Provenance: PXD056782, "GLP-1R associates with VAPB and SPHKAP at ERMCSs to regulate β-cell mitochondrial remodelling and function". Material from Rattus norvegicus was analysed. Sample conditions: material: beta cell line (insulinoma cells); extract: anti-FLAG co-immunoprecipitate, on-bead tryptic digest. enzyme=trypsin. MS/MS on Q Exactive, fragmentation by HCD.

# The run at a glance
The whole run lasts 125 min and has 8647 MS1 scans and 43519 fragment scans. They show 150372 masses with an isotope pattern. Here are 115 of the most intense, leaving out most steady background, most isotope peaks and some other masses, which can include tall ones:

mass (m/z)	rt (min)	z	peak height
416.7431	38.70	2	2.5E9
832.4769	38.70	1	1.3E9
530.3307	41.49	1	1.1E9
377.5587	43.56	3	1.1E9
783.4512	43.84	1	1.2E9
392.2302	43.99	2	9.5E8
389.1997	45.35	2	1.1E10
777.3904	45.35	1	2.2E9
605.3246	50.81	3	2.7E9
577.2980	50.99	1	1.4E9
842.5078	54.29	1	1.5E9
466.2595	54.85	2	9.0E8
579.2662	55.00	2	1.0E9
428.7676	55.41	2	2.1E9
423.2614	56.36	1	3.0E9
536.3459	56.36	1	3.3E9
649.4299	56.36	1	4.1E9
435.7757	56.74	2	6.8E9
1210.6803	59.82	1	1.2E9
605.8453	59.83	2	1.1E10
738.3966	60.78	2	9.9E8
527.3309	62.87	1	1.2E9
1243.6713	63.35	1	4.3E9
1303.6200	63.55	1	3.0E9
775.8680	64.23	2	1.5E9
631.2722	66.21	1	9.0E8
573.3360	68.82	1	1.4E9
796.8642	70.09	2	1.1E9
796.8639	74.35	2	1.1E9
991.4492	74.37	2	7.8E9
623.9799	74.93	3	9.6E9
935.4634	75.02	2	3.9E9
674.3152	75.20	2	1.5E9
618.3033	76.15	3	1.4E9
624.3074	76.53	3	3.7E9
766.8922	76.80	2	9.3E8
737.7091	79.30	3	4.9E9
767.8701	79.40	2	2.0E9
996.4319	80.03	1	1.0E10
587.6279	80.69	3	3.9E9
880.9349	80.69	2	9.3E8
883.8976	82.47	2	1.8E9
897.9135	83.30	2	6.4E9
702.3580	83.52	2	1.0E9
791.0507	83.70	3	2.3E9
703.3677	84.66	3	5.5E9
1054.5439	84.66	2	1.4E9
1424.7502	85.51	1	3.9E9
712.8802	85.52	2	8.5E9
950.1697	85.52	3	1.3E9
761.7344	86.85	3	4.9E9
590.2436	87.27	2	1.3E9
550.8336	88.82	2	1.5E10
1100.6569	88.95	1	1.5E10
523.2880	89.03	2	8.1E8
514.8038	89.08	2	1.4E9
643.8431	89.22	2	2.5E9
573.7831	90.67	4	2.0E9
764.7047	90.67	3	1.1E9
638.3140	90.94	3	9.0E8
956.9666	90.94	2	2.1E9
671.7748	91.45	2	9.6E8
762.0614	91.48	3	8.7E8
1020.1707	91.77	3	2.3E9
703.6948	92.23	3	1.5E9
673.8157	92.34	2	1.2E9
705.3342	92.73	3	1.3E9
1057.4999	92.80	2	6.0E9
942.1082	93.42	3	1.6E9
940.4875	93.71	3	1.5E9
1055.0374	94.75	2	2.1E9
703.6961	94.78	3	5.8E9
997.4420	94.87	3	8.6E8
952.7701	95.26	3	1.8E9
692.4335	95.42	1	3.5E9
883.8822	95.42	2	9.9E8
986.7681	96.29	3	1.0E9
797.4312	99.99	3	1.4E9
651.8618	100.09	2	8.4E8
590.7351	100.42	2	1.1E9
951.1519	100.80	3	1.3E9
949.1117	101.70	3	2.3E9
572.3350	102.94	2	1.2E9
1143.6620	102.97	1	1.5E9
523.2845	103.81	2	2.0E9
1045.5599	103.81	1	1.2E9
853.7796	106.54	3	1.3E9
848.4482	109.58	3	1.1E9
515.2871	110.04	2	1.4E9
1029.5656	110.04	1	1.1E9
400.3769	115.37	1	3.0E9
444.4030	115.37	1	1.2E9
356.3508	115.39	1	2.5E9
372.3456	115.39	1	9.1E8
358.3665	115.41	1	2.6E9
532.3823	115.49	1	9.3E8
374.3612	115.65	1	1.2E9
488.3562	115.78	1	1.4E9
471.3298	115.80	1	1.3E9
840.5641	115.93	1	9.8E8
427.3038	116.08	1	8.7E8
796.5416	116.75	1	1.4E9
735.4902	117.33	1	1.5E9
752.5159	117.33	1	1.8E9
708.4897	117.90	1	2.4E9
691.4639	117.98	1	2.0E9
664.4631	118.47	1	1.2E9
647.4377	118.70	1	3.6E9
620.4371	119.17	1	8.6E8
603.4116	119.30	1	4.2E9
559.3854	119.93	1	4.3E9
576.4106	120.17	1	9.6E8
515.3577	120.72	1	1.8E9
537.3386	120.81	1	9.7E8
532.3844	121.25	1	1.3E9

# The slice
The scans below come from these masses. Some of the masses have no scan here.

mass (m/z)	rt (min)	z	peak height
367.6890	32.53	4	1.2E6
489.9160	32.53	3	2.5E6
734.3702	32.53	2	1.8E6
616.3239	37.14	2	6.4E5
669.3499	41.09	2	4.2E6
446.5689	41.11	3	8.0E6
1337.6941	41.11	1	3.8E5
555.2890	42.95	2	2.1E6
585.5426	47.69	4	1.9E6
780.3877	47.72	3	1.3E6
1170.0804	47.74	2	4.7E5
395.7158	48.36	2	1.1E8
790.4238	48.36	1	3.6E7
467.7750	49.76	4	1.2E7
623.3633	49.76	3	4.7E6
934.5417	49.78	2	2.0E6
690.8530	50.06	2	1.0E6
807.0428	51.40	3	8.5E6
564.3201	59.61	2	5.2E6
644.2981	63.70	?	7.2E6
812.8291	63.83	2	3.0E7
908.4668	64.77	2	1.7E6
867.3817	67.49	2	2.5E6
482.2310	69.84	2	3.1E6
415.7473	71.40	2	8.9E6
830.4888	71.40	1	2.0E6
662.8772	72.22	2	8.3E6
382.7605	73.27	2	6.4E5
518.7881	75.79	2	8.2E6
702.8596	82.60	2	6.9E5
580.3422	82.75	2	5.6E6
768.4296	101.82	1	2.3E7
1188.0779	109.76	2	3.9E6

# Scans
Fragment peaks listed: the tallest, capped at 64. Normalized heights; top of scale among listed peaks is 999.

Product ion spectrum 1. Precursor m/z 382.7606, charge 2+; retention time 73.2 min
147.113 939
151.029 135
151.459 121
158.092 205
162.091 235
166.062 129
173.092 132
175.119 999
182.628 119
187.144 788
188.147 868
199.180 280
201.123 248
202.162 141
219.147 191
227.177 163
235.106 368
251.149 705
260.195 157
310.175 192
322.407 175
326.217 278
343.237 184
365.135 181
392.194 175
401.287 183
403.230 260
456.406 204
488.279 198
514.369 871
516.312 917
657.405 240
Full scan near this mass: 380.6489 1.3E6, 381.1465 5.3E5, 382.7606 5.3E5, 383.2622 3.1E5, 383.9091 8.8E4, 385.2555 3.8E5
Best hit: no reliable match

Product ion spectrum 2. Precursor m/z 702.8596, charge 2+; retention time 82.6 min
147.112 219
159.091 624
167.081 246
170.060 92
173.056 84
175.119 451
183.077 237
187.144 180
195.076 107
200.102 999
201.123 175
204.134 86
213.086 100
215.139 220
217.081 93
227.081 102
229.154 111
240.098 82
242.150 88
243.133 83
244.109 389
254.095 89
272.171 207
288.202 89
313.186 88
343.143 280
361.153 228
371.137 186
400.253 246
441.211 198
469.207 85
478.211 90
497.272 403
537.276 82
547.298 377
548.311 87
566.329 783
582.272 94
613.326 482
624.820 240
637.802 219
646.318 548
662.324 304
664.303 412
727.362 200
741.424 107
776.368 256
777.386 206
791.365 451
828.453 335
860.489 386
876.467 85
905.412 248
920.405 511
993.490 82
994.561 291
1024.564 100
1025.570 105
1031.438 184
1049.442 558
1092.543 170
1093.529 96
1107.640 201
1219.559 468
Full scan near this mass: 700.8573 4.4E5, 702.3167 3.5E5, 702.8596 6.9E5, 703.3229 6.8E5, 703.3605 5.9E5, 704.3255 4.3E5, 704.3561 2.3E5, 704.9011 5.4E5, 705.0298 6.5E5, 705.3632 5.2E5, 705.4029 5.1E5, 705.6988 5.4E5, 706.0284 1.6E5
Best hit: AQISEVLPS[+79.9663]PVGK - 0.98
Fragment annotation:
147.112  y1
204.134  y2
400.253  y4
664.303  y6
777.386  y7
876.467  y8
1092.543  y10
200.102  b2
313.186  b3
741.424  b7
566.329  y6-H3PO4
994.561  y10-H3PO4
1107.640  y11-H3PO4
183.077  b2-NH3

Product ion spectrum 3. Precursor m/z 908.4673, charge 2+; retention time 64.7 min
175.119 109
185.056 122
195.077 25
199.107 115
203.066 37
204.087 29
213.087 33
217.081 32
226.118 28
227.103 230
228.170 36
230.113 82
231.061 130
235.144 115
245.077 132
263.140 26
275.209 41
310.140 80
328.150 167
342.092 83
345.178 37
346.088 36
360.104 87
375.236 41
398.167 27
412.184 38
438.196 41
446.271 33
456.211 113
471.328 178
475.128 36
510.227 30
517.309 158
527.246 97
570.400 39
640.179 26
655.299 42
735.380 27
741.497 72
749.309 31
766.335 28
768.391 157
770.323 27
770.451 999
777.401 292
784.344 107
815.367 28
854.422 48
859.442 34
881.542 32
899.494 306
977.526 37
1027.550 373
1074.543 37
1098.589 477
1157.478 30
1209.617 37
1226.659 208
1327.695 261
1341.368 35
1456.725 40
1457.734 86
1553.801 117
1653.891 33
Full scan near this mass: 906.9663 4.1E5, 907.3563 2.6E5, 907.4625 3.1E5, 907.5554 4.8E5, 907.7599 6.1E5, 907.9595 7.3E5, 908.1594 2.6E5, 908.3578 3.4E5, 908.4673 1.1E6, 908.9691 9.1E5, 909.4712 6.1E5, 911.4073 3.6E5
Best hit: VYPETQAQEPGVAASLR - 0.99
Fragment annotation:
175.119  y1
375.236  y3
446.271  y4
517.309  y5
770.451  y8
899.494  y9
1027.550  y10
1098.589  y11
1226.659  y12
1327.695  y13
1456.725  y14
1553.801  y15
777.401  y15²⁺
263.140  b2
1209.617  y12-NH3
768.391  y15-H2O²⁺
235.144  a2
199.107  PE-CO internal
227.103  PE internal
230.113  TQ internal
310.140  PET-H2O internal
328.150  PET internal
412.184  QEPG internal
456.211  PETQ internal
527.246  PETQA internal

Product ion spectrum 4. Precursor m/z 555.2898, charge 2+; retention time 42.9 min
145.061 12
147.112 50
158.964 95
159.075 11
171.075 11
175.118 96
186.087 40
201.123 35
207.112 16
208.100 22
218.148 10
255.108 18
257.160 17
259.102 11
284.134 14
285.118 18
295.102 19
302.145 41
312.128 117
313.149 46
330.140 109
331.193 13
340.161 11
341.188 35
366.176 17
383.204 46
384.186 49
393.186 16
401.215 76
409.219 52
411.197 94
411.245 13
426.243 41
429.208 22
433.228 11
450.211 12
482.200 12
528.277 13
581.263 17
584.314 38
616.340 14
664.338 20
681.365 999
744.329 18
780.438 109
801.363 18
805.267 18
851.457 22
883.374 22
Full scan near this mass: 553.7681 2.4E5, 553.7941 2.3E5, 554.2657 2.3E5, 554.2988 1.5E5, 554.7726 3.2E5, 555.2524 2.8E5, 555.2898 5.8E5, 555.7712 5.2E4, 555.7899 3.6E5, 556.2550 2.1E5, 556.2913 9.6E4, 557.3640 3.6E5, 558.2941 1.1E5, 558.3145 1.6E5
Best hit: GSGGAVPSAPGPR - 0.99
Fragment annotation:
175.118  y1
426.243  y4
584.314  y6
681.365  y7
341.188  y7²⁺
780.438  y8
145.061  b2
259.102  b4
330.140  b5
429.208  b6
409.219  y4-NH3
664.338  y7-NH3
312.128  b5-H2O
411.197  b6-H2O
302.145  a5
401.215  a6
159.075  SA internal
186.087  GGA internal
313.149  SAPG internal

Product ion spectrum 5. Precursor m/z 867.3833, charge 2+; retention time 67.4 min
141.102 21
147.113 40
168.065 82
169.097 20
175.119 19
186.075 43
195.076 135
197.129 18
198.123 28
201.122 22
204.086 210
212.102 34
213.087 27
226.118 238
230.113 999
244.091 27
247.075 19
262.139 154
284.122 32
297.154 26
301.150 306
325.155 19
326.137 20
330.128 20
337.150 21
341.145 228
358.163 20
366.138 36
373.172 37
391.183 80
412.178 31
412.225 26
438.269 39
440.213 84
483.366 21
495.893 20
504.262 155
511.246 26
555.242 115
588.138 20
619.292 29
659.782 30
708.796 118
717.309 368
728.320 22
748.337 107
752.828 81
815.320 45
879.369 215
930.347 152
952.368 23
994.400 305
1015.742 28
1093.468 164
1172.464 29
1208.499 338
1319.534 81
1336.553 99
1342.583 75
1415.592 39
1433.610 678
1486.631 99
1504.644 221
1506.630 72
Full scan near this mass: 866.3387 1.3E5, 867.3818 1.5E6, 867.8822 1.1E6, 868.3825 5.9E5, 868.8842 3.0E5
Best hit: TQAPQDVDMEDLEDK - 0.99
Fragment annotation:
147.113  y1
262.139  y2
391.183  y3
504.262  y4
619.292  y5
748.337  y6
879.369  y7
994.400  y8
1093.468  y9
1208.499  y10
1336.553  y11
1433.610  y12
717.309  y12²⁺
1504.644  y13
752.828  y13²⁺
230.113  b2
301.150  b3
373.172  y3-H2O
1319.534  y11-NH3
659.782  y11-H2O²⁺
1415.592  y12-H2O
708.796  y12-NH3²⁺
1486.631  y13-H2O
212.102  b2-H2O
213.087  b2-NH3
284.122  b3-NH3
141.102  AP-CO internal
169.097  AP internal
198.123  PQ-CO internal
226.118  PQ internal
244.091  QD internal
247.075  DM internal
297.154  QAP internal
330.128  DVD internal
341.145  PQD internal
358.163  EDL internal
440.213  PQDV internal
555.242  PQDVD internal

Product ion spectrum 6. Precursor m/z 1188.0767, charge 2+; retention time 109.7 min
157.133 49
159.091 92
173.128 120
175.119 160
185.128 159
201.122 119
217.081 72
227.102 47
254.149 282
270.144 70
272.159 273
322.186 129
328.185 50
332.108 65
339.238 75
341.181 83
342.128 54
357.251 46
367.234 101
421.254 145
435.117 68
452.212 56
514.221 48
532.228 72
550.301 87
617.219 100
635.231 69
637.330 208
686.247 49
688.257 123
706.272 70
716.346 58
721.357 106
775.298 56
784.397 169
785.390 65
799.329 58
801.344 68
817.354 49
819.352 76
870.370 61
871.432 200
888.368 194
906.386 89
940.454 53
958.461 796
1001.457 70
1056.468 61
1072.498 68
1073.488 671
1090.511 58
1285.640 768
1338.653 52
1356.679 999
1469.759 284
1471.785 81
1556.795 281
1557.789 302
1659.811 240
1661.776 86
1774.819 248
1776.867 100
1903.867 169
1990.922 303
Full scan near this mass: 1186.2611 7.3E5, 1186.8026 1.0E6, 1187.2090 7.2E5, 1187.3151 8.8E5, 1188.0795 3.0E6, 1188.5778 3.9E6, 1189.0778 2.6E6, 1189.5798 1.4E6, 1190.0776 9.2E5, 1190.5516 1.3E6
Best hit: LASLSEDCSLAVLDSSFSEVFR - 0.99
Fragment annotation:
175.119  y1
322.186  y2
421.254  y3
550.301  y4
637.330  y5
784.397  y6
871.432  y7
958.461  y8
1073.488  y9
1285.640  y11
1356.679  y12
1469.759  y13
1556.795  y14
1659.811  y15
1774.819  y16
1903.867  y17
1990.922  y18
185.128  b2
272.159  b3
716.346  b7
819.352  b8
906.386  b9
1090.511  b11
940.454  y8-H2O
1056.468  y9-NH3
1338.653  y12-H2O
254.149  b3-H2O
367.234  b4-H2O
801.344  b8-H2O
888.368  b9-H2O
1001.457  b10-H2O
1072.498  b11-H2O
157.133  a2
173.128  SL-CO internal
201.122  SL internal
217.081  SE internal
328.185  VLD internal
332.108  SED internal
435.117  SEDC internal
1557.789  y14 isotope

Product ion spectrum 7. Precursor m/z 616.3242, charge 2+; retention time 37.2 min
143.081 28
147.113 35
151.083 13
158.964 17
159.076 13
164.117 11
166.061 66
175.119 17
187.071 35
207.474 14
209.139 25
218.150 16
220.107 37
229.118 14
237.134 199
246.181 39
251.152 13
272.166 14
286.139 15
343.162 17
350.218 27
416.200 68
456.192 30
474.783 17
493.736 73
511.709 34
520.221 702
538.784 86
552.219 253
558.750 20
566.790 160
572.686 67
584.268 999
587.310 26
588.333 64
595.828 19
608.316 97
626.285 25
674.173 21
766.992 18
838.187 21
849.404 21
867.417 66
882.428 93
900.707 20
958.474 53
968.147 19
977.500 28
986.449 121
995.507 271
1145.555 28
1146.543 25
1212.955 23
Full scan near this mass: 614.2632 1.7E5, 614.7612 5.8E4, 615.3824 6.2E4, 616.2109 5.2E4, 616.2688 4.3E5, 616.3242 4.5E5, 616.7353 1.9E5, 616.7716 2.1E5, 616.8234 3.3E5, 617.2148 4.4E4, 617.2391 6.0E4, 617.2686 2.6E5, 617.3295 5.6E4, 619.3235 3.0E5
Best hit: VHLQTQQEVK and a sodium ion in place of a proton (+21.982 Da), position not fixed by the fragments - 0.90
Fragment annotation:
147.113  y1
246.181  y2
882.428  y7
995.507  y8
566.790  y9²⁺
237.134  b2
350.218  b3
493.736  b8²⁺
977.500  y8-H2O
209.139  a2

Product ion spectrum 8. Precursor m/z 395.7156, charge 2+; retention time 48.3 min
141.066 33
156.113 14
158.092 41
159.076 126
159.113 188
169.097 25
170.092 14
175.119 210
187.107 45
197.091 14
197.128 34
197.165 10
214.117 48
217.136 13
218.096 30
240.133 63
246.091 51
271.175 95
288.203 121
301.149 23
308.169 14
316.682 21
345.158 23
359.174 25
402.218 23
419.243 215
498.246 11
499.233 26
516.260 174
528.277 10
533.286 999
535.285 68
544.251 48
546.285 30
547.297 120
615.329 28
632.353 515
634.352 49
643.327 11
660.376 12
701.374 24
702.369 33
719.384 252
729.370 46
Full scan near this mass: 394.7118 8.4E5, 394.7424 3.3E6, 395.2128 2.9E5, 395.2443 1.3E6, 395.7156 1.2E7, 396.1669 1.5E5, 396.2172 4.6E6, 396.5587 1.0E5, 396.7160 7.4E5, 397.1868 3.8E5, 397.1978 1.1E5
Best hit: ASVNMLR - 0.99
Fragment annotation:
175.119  y1
288.203  y2
419.243  y3
533.286  y4
632.353  y5
316.682  y5²⁺
719.384  y6
159.076  b2
158.092  y1-NH3
271.175  y2-NH3
402.218  y3-NH3
516.260  y4-NH3
615.329  y5-NH3
308.169  y5-NH3²⁺
701.374  y6-H2O
141.066  b2-H2O
240.133  b3-H2O
159.113  SV-CO internal
169.097  SV-H2O internal
187.107  SV internal
214.117  VN internal
218.096  NM-CO internal
246.091  NM internal
301.149  SVN internal
345.158  VNM internal
359.174  NML internal

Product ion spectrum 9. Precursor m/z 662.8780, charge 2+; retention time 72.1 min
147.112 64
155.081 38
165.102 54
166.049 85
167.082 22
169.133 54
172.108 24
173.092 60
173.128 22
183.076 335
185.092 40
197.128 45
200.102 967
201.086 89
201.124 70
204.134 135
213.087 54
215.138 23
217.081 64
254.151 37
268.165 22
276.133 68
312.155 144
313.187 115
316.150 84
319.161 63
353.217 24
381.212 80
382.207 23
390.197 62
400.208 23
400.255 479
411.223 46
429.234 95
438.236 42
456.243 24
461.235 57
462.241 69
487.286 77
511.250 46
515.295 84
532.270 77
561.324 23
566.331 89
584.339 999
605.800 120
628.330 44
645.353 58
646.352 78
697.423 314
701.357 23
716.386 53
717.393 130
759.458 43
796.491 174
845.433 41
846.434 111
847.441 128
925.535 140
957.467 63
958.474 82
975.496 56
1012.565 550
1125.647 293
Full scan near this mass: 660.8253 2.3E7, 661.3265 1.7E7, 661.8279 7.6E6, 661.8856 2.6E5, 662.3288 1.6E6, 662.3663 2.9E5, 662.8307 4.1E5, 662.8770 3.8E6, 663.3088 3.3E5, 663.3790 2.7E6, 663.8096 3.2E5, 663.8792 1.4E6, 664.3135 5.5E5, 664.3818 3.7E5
Compared with scan 2, this peptide measures about 79.96 Da lighter. Shared peaks include that scan's b2, b3, y1, y2 and y4. Moved by the same mass: that scan's y6 to 584.339, y7 to 697.423, y8 to 796.491, y10 to 1012.565.
Best hit: AQISEVLPSPVGK - 0.99
Fragment annotation:
147.112  y1
204.134  y2
400.255  y4
487.286  y5
584.339  y6
697.423  y7
796.491  y8
925.535  y9
1012.565  y10
1125.647  y11
200.102  b2
313.187  b3
628.330  b6
566.331  y6-H2O
183.076  b2-NH3
382.207  b4-H2O
511.250  b5-H2O
172.108  a2
167.082  PS-H2O internal
169.133  PV-CO internal
173.128  IS-CO internal
185.092  PS internal
197.128  PV internal
201.124  IS internal
217.081  SE internal
254.151  PVG internal
316.150  SEV internal
381.212  PSPV internal
429.234  ISEV internal
438.236  PSPVG internal

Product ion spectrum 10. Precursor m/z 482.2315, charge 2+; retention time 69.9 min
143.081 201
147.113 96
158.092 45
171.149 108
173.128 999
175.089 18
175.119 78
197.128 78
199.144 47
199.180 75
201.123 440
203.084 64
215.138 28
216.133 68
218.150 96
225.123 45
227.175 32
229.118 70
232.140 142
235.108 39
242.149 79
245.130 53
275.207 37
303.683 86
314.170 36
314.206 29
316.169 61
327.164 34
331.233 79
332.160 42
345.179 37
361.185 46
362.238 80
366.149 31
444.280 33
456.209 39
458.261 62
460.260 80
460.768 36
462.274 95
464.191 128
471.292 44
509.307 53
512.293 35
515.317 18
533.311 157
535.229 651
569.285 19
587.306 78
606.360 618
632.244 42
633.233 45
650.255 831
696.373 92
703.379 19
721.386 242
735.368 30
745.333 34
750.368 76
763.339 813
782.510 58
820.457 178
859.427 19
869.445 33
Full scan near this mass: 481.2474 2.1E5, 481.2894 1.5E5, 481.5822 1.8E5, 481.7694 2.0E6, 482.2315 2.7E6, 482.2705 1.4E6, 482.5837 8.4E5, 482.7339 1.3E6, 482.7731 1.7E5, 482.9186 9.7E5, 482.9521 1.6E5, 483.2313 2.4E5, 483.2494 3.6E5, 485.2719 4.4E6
Best hit: SLLDACEGR - 0.99
Fragment annotation:
175.119  y1
232.140  y2
361.185  y3
464.191  y4
535.229  y5
650.255  y6
763.339  y7
201.123  b2
314.206  b3
158.092  y1-NH3
632.244  y6-H2O
633.233  y6-NH3
745.333  y7-H2O
173.128  a2
199.180  LL-CO internal
227.175  LL internal
229.118  LD internal
Another precursor seems to contribute: KSEIEYYAMLAK (3+, m/z 482.58): y1 147.113, b2 216.133, y2 218.150, y3 331.233, b3 345.179, b4 458.261, y4 462.274, y5 533.311, b5 587.306, y6 696.373, b6 750.368

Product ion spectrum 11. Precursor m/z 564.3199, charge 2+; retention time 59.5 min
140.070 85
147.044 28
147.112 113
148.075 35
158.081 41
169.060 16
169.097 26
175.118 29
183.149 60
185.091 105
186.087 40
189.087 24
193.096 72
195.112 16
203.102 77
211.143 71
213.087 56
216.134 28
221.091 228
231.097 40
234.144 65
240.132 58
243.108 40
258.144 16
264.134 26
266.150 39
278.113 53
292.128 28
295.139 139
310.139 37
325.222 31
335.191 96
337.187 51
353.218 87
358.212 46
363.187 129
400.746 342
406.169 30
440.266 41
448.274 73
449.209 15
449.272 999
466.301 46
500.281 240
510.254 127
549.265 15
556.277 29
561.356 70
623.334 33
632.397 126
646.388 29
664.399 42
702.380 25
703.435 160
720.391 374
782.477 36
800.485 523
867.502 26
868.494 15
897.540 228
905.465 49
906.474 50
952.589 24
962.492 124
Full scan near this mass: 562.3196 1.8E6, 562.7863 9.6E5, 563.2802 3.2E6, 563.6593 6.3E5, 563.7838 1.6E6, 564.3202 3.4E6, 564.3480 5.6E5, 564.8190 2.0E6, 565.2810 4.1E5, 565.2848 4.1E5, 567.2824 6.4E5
Best hit: ETPPAALITSK - 0.99
Fragment annotation:
147.112  y1
234.144  y2
335.191  y3
448.274  y4
561.356  y5
632.397  y6
703.435  y7
800.485  y8
400.746  y8²⁺
897.540  y9
449.272  y9²⁺
231.097  b2
216.134  y2-H2O
782.477  y8-H2O
440.266  y9-H2O²⁺
213.087  b2-H2O
310.139  b3-H2O
549.265  b6-H2O
203.102  a2
169.097  PA internal
189.087  TS internal
195.112  PP internal
240.132  PAA internal
266.150  PPA internal
337.187  PPAA internal
353.218  PAAL internal
466.301  PAALI internal

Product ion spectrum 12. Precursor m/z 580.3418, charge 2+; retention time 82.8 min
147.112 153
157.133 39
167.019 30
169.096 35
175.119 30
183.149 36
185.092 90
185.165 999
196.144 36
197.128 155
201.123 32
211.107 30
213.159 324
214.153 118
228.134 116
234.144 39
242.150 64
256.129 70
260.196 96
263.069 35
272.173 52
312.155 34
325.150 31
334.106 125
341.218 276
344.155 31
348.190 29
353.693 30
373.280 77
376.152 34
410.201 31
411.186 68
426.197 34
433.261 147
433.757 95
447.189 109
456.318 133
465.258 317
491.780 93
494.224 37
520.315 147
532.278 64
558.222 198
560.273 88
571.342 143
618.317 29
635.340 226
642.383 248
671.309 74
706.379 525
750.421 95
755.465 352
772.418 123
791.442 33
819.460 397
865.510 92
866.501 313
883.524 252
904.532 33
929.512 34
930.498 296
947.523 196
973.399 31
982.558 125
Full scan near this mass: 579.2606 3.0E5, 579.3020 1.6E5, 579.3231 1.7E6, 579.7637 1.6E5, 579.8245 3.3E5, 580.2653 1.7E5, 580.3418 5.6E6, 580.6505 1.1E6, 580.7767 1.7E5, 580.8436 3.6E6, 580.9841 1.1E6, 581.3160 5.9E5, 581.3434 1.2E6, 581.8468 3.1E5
Best hit: LVQLADM[+15.9949]LLK - 0.99
Fragment annotation:
147.112  y1
260.196  y2
373.280  y3
520.315  y4
635.340  y5
706.379  y6
353.693  y6²⁺
819.460  y7
947.523  y8
213.159  b2
341.218  b3
456.318  y4-CH4SO
571.342  y5-CH4SO
618.317  y5-NH3
642.383  y6-CH4SO
755.465  y7-CH4SO
883.524  y8-CH4SO
929.512  y8-H2O
930.498  y8-NH3
465.258  y8-H2O²⁺
185.165  a2
214.153  QL-CO internal
228.134  VQ internal
242.150  QL internal
263.069  DM[+15.9949] internal
334.106  ADM[+15.9949] internal
376.152  DM[+15.9949]L internal
447.189  LADM[+15.9949] internal

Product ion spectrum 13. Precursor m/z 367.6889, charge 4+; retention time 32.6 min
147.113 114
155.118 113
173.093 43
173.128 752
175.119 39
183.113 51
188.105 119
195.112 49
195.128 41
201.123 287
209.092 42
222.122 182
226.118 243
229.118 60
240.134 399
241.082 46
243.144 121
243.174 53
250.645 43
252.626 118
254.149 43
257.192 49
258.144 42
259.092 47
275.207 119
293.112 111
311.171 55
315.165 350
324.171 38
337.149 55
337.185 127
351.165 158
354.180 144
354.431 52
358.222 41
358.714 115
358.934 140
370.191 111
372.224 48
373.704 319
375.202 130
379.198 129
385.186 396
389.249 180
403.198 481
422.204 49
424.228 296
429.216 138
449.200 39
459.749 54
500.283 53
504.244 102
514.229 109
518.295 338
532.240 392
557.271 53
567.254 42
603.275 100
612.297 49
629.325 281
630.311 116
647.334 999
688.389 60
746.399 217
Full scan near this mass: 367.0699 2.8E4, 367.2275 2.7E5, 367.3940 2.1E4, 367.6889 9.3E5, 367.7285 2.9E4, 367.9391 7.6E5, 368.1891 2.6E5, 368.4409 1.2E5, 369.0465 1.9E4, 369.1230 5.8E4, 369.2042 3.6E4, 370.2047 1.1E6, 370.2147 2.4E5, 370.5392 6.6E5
Best hit: EKYEATVEENKK - 0.99
Fragment annotation:
147.113  y1
275.207  y2
389.249  y3
195.128  y3²⁺
518.295  y4
647.334  y5
324.171  y5²⁺
746.399  y6
373.704  y6²⁺
424.228  y7²⁺
459.749  y8²⁺
258.144  b2
372.224  y3-NH3
500.283  y4-H2O
250.645  y4-H2O²⁺
629.325  y5-H2O
630.311  y5-NH3
315.165  y5-H2O²⁺
240.134  b2-H2O
403.198  b3-H2O
532.240  b4-H2O
603.275  b5-H2O
173.093  AT internal
173.128  TV-CO internal
183.113  TV-H2O internal
201.123  TV internal
229.118  VE internal
241.082  EE-H2O internal
243.144  NK internal
259.092  EE internal
293.112  YE internal

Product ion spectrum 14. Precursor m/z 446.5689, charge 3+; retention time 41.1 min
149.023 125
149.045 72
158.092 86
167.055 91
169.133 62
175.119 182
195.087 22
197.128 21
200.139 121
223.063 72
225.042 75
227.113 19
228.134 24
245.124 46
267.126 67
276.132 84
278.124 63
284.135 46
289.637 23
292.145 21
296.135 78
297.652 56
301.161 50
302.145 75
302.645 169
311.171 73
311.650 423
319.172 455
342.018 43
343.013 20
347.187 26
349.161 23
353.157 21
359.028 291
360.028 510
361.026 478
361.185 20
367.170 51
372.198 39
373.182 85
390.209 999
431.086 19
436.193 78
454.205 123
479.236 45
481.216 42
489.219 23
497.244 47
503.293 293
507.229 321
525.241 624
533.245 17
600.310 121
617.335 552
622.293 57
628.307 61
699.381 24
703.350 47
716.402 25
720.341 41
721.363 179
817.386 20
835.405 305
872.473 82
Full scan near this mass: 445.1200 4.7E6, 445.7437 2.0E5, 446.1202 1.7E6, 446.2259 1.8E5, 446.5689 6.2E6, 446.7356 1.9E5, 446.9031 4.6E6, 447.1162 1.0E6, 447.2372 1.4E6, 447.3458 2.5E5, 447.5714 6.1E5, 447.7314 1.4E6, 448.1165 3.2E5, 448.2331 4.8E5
Best hit: SAHGTAPVNIAGSR - 0.99
Fragment annotation:
175.119  y1
319.172  y3
390.209  y4
503.293  y5
617.335  y6
716.402  y7
296.135  b3
353.157  b4
454.205  b5
525.241  b6
622.293  b7
311.650  b7²⁺
721.363  b8
361.185  b8²⁺
835.405  b9
158.092  y1-NH3
245.124  y2-NH3
301.161  y3-H2O
302.145  y3-NH3
372.198  y4-H2O
373.182  y4-NH3
600.310  y6-NH3
699.381  y7-NH3
278.124  b3-H2O
436.193  b5-H2O
507.229  b6-H2O
302.645  b7-H2O²⁺
703.350  b8-H2O
817.386  b9-H2O
497.244  a6
169.133  PV-CO internal
195.087  HG internal
197.128  PV internal
200.139  NI-CO internal
228.134  NI internal
311.171  PVN internal
367.170  AHGT internal

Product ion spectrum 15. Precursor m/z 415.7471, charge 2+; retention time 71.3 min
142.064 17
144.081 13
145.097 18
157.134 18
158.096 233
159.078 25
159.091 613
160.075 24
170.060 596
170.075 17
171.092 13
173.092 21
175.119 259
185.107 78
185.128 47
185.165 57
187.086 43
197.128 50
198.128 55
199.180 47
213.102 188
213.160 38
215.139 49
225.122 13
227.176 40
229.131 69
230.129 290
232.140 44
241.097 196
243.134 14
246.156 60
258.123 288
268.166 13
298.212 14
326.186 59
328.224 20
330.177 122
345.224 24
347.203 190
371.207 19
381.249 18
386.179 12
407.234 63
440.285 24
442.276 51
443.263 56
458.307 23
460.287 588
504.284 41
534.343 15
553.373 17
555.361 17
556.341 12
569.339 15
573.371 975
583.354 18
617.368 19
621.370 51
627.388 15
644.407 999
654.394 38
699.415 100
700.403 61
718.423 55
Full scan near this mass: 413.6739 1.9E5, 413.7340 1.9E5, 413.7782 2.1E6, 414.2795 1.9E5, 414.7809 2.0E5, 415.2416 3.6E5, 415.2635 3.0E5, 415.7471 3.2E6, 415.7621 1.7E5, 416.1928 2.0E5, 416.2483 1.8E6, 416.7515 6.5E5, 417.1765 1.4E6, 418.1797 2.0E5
Best hit: WAILTAR - 0.99
Fragment annotation:
175.119  y1
246.156  y2
347.203  y3
460.287  y4
573.371  y5
644.407  y6
258.123  b2
371.207  b3
229.131  y2-NH3
330.177  y3-NH3
442.276  y4-H2O
443.263  y4-NH3
555.361  y5-H2O
556.341  y5-NH3
627.388  y6-NH3
230.129  a2
407.234  precursor-NH3²⁺
145.097  TA-CO internal
157.134  AI-CO internal
173.092  TA internal
185.128  AI internal
197.128  LT-H2O internal
199.180  IL-CO internal
215.139  LT internal
227.176  IL internal
298.212  AIL internal
328.224  ILT internal
159.091  Imm-W

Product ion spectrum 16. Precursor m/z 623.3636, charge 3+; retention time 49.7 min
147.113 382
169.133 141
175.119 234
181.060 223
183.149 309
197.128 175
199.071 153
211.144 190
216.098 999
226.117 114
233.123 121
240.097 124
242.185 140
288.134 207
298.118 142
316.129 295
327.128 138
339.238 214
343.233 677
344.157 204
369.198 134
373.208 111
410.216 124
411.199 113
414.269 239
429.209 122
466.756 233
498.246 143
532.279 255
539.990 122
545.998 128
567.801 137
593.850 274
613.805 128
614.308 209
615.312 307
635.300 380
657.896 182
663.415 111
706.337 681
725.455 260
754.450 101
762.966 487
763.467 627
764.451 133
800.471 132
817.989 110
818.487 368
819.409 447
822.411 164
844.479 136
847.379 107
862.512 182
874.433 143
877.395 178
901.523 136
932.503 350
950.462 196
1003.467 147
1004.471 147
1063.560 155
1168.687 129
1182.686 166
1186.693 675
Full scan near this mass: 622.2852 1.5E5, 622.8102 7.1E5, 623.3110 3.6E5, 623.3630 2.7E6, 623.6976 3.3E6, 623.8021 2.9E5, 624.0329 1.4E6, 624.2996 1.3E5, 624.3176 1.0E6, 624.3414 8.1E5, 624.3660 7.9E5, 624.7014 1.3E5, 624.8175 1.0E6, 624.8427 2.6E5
Best hit: SQQPLKPQVHTPIAPVK - 0.99
Fragment annotation:
147.113  y1
343.233  y3
414.269  y4
725.455  y7
862.512  y8
1186.693  y11
593.850  y11²⁺
657.896  y12²⁺
762.966  y14²⁺
216.098  b2
344.157  b3
1168.687  y11-H2O
754.450  y14-NH3²⁺
817.989  y15-H2O²⁺
818.487  y15-NH3²⁺
199.071  b2-NH3
327.128  b3-NH3
339.238  PLK internal
663.415  PLKPQV internal
763.467  y14²⁺ isotope

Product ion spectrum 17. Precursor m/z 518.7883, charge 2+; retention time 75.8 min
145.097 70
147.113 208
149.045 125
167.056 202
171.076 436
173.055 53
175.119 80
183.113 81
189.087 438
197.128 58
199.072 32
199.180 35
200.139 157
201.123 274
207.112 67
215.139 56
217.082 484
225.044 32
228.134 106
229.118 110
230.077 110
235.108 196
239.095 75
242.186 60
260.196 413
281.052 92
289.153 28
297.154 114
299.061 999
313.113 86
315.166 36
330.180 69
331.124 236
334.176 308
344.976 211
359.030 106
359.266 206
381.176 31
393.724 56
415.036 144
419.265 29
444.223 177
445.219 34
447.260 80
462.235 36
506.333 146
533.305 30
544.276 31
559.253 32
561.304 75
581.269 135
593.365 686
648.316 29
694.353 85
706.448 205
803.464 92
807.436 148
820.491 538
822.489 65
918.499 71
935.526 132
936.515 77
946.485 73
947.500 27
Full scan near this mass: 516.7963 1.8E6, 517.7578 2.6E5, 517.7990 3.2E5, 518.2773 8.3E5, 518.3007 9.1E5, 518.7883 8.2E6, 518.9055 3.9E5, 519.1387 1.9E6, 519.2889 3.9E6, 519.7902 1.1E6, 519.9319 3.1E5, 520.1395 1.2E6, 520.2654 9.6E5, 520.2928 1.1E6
Best hit: TDNISFVLK - 0.99
Fragment annotation:
147.113  y1
260.196  y2
359.266  y3
506.333  y4
593.365  y5
706.448  y6
820.491  y7
935.526  y8
217.082  b2
331.124  b3
242.186  y2-H2O
803.464  y7-NH3
918.499  y8-NH3
199.072  b2-H2O
313.113  b3-H2O
189.087  a2
183.113  IS-H2O internal
200.139  NI-CO internal
201.123  IS internal
207.112  SF-CO internal
228.134  NI internal
230.077  DN internal
235.108  SF internal
297.154  NIS-H2O internal
315.166  NIS internal
334.176  SFV internal
447.260  ISFV internal
462.235  NISF internal

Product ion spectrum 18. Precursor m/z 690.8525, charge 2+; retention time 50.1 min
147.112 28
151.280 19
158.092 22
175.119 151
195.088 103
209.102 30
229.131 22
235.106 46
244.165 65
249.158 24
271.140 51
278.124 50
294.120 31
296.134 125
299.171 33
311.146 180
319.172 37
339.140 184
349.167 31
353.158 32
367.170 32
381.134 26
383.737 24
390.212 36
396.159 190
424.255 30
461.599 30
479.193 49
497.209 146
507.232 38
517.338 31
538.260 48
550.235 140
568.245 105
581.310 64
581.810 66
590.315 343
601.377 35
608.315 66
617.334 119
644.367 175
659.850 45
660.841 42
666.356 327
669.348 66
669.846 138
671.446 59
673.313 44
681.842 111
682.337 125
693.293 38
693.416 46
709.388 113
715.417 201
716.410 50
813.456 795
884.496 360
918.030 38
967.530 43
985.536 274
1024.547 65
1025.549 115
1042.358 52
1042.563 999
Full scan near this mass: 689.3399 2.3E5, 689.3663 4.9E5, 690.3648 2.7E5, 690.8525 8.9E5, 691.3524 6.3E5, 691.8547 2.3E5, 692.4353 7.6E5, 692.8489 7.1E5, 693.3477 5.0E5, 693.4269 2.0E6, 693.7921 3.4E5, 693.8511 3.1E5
Against scan 14, this peptide measures about 43.01 Da heavier. Recurring here: that scan's y1, y3, y4, y6 and y7. Shifted by that mass: scan 14's b3 to 339.140, b4 to 396.159, b5 to 497.209, b6 to 568.245.
Best hit: [+43.0058]-SAHGTAPVNIAGSR - 0.90
Fragment annotation:
175.119  y1
319.172  y3
390.212  y4
617.334  y6
716.410  y7
813.456  y8
884.496  y9
985.536  y10
1042.563  y11
590.315  y12²⁺
339.140  b3
396.159  b4
497.209  b5
568.245  b6
158.092  y1-NH3
967.530  y10-H2O
1024.547  y11-H2O
581.310  y12-H2O²⁺
479.193  b5-H2O
550.235  b6-H2O
311.146  a3
681.842  precursor-H2O²⁺
682.337  precursor-NH3²⁺
195.088  HG internal
209.102  AH internal
278.124  HGT-H2O internal
296.134  HGT internal
299.171  NIA internal
367.170  AHGT internal
424.255  PVNI internal
581.810  y12-H2O²⁺ isotope

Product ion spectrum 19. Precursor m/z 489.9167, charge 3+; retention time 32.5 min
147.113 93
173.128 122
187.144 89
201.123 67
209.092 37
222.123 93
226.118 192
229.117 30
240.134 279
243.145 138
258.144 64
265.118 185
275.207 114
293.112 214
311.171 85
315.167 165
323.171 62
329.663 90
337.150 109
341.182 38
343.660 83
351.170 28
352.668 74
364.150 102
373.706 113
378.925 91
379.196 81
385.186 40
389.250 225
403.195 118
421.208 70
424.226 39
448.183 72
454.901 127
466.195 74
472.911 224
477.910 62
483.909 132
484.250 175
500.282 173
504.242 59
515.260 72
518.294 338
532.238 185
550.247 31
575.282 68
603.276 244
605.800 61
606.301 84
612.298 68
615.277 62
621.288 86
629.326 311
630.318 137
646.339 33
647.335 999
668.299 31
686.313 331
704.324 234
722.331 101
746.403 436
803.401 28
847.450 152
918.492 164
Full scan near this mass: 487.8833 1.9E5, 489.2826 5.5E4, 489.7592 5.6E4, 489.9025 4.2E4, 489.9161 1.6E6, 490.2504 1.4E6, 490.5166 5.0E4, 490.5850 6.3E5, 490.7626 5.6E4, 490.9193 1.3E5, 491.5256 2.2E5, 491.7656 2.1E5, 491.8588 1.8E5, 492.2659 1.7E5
The same neutral mass as scan 13, at another charge and at about the same time. Recurring here: that scan's y1, y2, y3, y4, y5, y6, y6²⁺ and y7²⁺.
Best hit: EKYEATVEENKK - 0.99
Fragment annotation:
147.113  y1
275.207  y2
389.250  y3
518.294  y4
647.335  y5
746.403  y6
373.706  y6²⁺
847.450  y7
424.226  y7²⁺
918.492  y8
605.800  y10²⁺
258.144  b2
421.208  b3
550.247  b4
621.288  b5
722.331  b6
500.282  y4-H2O
629.326  y5-H2O
315.167  y5-H2O²⁺
515.260  y9-H2O²⁺
240.134  b2-H2O
403.195  b3-H2O
532.238  b4-H2O
603.276  b5-H2O
704.324  b6-H2O
352.668  b6-H2O²⁺
483.909  precursor-H2O³⁺
173.128  TV-CO internal
201.123  TV internal
229.117  VE internal
243.145  NK internal
265.118  YE-CO internal
293.112  YE internal
364.150  YEA internal
606.301  y10²⁺ isotope

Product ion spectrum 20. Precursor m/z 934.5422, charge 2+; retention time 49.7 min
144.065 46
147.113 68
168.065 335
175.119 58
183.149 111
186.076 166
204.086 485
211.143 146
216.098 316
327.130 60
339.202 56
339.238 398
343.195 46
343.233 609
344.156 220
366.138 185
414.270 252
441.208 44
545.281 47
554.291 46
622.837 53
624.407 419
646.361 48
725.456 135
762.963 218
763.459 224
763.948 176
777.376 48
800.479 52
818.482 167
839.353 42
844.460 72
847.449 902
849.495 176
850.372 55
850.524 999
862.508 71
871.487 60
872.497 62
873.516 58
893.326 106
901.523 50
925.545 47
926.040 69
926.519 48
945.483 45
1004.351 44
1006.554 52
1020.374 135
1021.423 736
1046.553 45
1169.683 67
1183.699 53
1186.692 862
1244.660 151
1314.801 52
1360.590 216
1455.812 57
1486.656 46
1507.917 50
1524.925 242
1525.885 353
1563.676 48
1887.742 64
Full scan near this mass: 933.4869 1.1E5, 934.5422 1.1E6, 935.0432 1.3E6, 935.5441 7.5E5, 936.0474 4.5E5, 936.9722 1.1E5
The same neutral mass as scan 16, at another charge and at about the same time. Recurring here: scan 16's b3, y1, y3, y4, y7, y8, y11 and y14²⁺.
Best hit: SQQPLKPQVHTPIAPVK - 0.99
Fragment annotation:
147.113  y1
343.233  y3
414.270  y4
624.407  y6
725.456  y7
862.508  y8
1186.692  y11
1314.801  y12
1524.925  y14
762.963  y14²⁺
216.098  b2
344.156  b3
441.208  b4
554.291  b5
1006.554  b9
1244.660  b11
622.837  b11²⁺
818.482  y15-NH3²⁺
327.130  b3-NH3
925.545  precursor-H2O²⁺
339.202  QPL internal
339.238  PLK internal
763.459  y14²⁺ isotope
926.040  precursor-H2O²⁺ isotope

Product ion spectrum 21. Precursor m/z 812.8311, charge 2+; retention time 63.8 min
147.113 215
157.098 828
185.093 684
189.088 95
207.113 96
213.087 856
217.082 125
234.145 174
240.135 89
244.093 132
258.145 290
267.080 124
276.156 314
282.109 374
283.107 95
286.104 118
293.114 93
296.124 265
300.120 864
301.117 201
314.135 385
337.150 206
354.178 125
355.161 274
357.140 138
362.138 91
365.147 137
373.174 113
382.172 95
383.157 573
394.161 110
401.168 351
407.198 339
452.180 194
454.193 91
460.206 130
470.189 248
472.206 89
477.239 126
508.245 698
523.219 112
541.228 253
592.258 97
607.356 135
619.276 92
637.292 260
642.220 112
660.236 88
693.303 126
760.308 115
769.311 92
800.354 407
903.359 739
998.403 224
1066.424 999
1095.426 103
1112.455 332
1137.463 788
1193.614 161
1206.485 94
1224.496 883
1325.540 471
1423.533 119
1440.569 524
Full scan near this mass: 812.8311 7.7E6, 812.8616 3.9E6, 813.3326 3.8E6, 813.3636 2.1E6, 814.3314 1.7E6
Best hit: SPDTSAYCYETMEK - 0.99
Fragment annotation:
147.113  y1
276.156  y2
407.198  y3
508.245  y4
637.292  y5
800.354  y6
903.359  y7
452.180  y7²⁺
1066.424  y8
1137.463  y9
1224.496  y10
1325.540  y11
1440.569  y12
769.311  y13²⁺
185.093  b2
300.120  b3
401.168  b4
258.145  y2-H2O
619.276  y5-H2O
1206.485  y10-H2O
1423.533  y12-NH3
760.308  y13-H2O²⁺
282.109  b3-H2O
383.157  b4-H2O
470.189  b5-H2O
541.228  b6-H2O
157.098  a2
373.174  a4
189.088  TS internal
213.087  PD internal
217.082  DT internal
267.080  YC internal
293.114  YE internal
296.124  PDT-H2O internal
314.135  PDT internal
362.138  ETM internal
394.161  YET internal
472.206  PDTSA internal

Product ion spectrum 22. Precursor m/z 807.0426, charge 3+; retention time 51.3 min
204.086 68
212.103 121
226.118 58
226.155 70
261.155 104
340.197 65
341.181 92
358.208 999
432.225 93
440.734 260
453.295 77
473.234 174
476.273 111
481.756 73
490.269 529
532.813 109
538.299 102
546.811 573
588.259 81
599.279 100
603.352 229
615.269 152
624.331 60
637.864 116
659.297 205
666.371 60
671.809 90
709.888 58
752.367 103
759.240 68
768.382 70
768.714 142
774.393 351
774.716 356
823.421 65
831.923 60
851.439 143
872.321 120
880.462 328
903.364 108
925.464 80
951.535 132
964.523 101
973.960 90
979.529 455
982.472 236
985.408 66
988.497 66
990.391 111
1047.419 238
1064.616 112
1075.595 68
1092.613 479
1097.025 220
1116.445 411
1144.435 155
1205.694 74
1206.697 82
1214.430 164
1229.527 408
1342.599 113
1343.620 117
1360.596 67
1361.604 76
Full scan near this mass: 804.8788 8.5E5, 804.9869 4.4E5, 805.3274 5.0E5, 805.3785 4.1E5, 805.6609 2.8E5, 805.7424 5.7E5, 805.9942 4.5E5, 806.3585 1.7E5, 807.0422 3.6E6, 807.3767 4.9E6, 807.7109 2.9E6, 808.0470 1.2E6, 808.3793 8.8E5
Best hit: unassigned

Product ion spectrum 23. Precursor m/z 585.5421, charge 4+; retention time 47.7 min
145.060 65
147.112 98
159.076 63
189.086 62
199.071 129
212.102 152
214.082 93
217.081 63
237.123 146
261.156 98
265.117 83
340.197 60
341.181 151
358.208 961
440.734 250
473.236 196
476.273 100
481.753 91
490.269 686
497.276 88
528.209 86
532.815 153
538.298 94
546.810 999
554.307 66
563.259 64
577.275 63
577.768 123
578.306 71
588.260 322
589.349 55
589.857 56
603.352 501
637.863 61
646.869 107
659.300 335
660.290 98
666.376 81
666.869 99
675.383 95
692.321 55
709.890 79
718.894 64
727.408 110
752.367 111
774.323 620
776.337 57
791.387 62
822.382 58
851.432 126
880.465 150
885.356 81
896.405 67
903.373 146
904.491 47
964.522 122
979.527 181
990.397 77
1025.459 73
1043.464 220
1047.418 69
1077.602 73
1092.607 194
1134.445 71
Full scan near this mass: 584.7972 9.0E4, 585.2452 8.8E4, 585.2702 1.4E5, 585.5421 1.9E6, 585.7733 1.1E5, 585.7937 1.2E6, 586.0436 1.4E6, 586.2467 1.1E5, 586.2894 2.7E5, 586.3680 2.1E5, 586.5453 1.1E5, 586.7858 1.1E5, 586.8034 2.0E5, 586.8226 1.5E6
Best hit: KPARPNSEVLLSGSEDADDPNK - 0.99
Fragment annotation:
147.112  y1
261.156  y2
358.208  y3
473.236  y4
237.123  y4²⁺
588.260  y5
659.300  y6
774.323  y7
903.373  y8
990.397  y9
1047.418  y10
1134.445  y11
880.465  b8
440.734  b8²⁺
979.527  b9
490.269  b9²⁺
1092.607  b10
546.810  b10²⁺
603.352  b11²⁺
646.869  b12²⁺
675.383  b13²⁺
718.894  b14²⁺
340.197  y3-H2O
341.181  y3-NH3
885.356  y8-H2O
481.753  b9-NH3²⁺
538.298  b10-NH3²⁺
637.863  b12-H2O²⁺
666.376  b13-H2O²⁺
666.869  b13-NH3²⁺
709.890  b14-H2O²⁺
145.060  SG internal
189.086  SE-CO internal
199.071  SE-H2O internal
212.102  PN internal
217.081  SE internal

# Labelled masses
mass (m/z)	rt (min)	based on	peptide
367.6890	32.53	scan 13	EKYEATVEENKK
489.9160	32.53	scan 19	EKYEATVEENKK
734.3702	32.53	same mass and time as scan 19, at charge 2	EKYEATVEENKK
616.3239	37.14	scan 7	VHLQTQQEVK plus a sodium ion in place of a proton (+21.982 Da), site not determined
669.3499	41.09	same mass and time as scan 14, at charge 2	SAHGTAPVNIAGSR
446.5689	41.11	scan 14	SAHGTAPVNIAGSR
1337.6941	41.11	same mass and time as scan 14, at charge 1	SAHGTAPVNIAGSR
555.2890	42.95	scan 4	GSGGAVPSAPGPR
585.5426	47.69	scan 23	KPARPNSEVLLSGSEDADDPNK
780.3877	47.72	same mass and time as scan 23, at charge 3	KPARPNSEVLLSGSEDADDPNK
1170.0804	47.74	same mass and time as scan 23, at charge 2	KPARPNSEVLLSGSEDADDPNK
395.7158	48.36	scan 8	ASVNMLR
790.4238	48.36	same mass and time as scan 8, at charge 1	ASVNMLR
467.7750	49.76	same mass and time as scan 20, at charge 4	SQQPLKPQVHTPIAPVK
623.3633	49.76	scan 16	SQQPLKPQVHTPIAPVK
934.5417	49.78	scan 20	SQQPLKPQVHTPIAPVK
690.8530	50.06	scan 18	[+43.0058]-SAHGTAPVNIAGSR
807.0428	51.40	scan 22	unlabelled
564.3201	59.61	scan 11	ETPPAALITSK
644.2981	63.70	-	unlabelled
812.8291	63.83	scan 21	SPDTSAYCYETMEK
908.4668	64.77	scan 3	VYPETQAQEPGVAASLR
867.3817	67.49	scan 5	TQAPQDVDMEDLEDK
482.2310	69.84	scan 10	SLLDACEGR
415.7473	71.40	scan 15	WAILTAR
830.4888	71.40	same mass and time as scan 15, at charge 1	WAILTAR
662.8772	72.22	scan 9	AQISEVLPSPVGK
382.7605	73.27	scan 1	unlabelled
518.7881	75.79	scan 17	TDNISFVLK
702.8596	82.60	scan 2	AQISEVLPS[+79.9663]PVGK
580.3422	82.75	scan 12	LVQLADM[+15.9949]LLK
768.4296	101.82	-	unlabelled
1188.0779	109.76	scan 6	LASLSEDCSLAVLDSSFSEVFR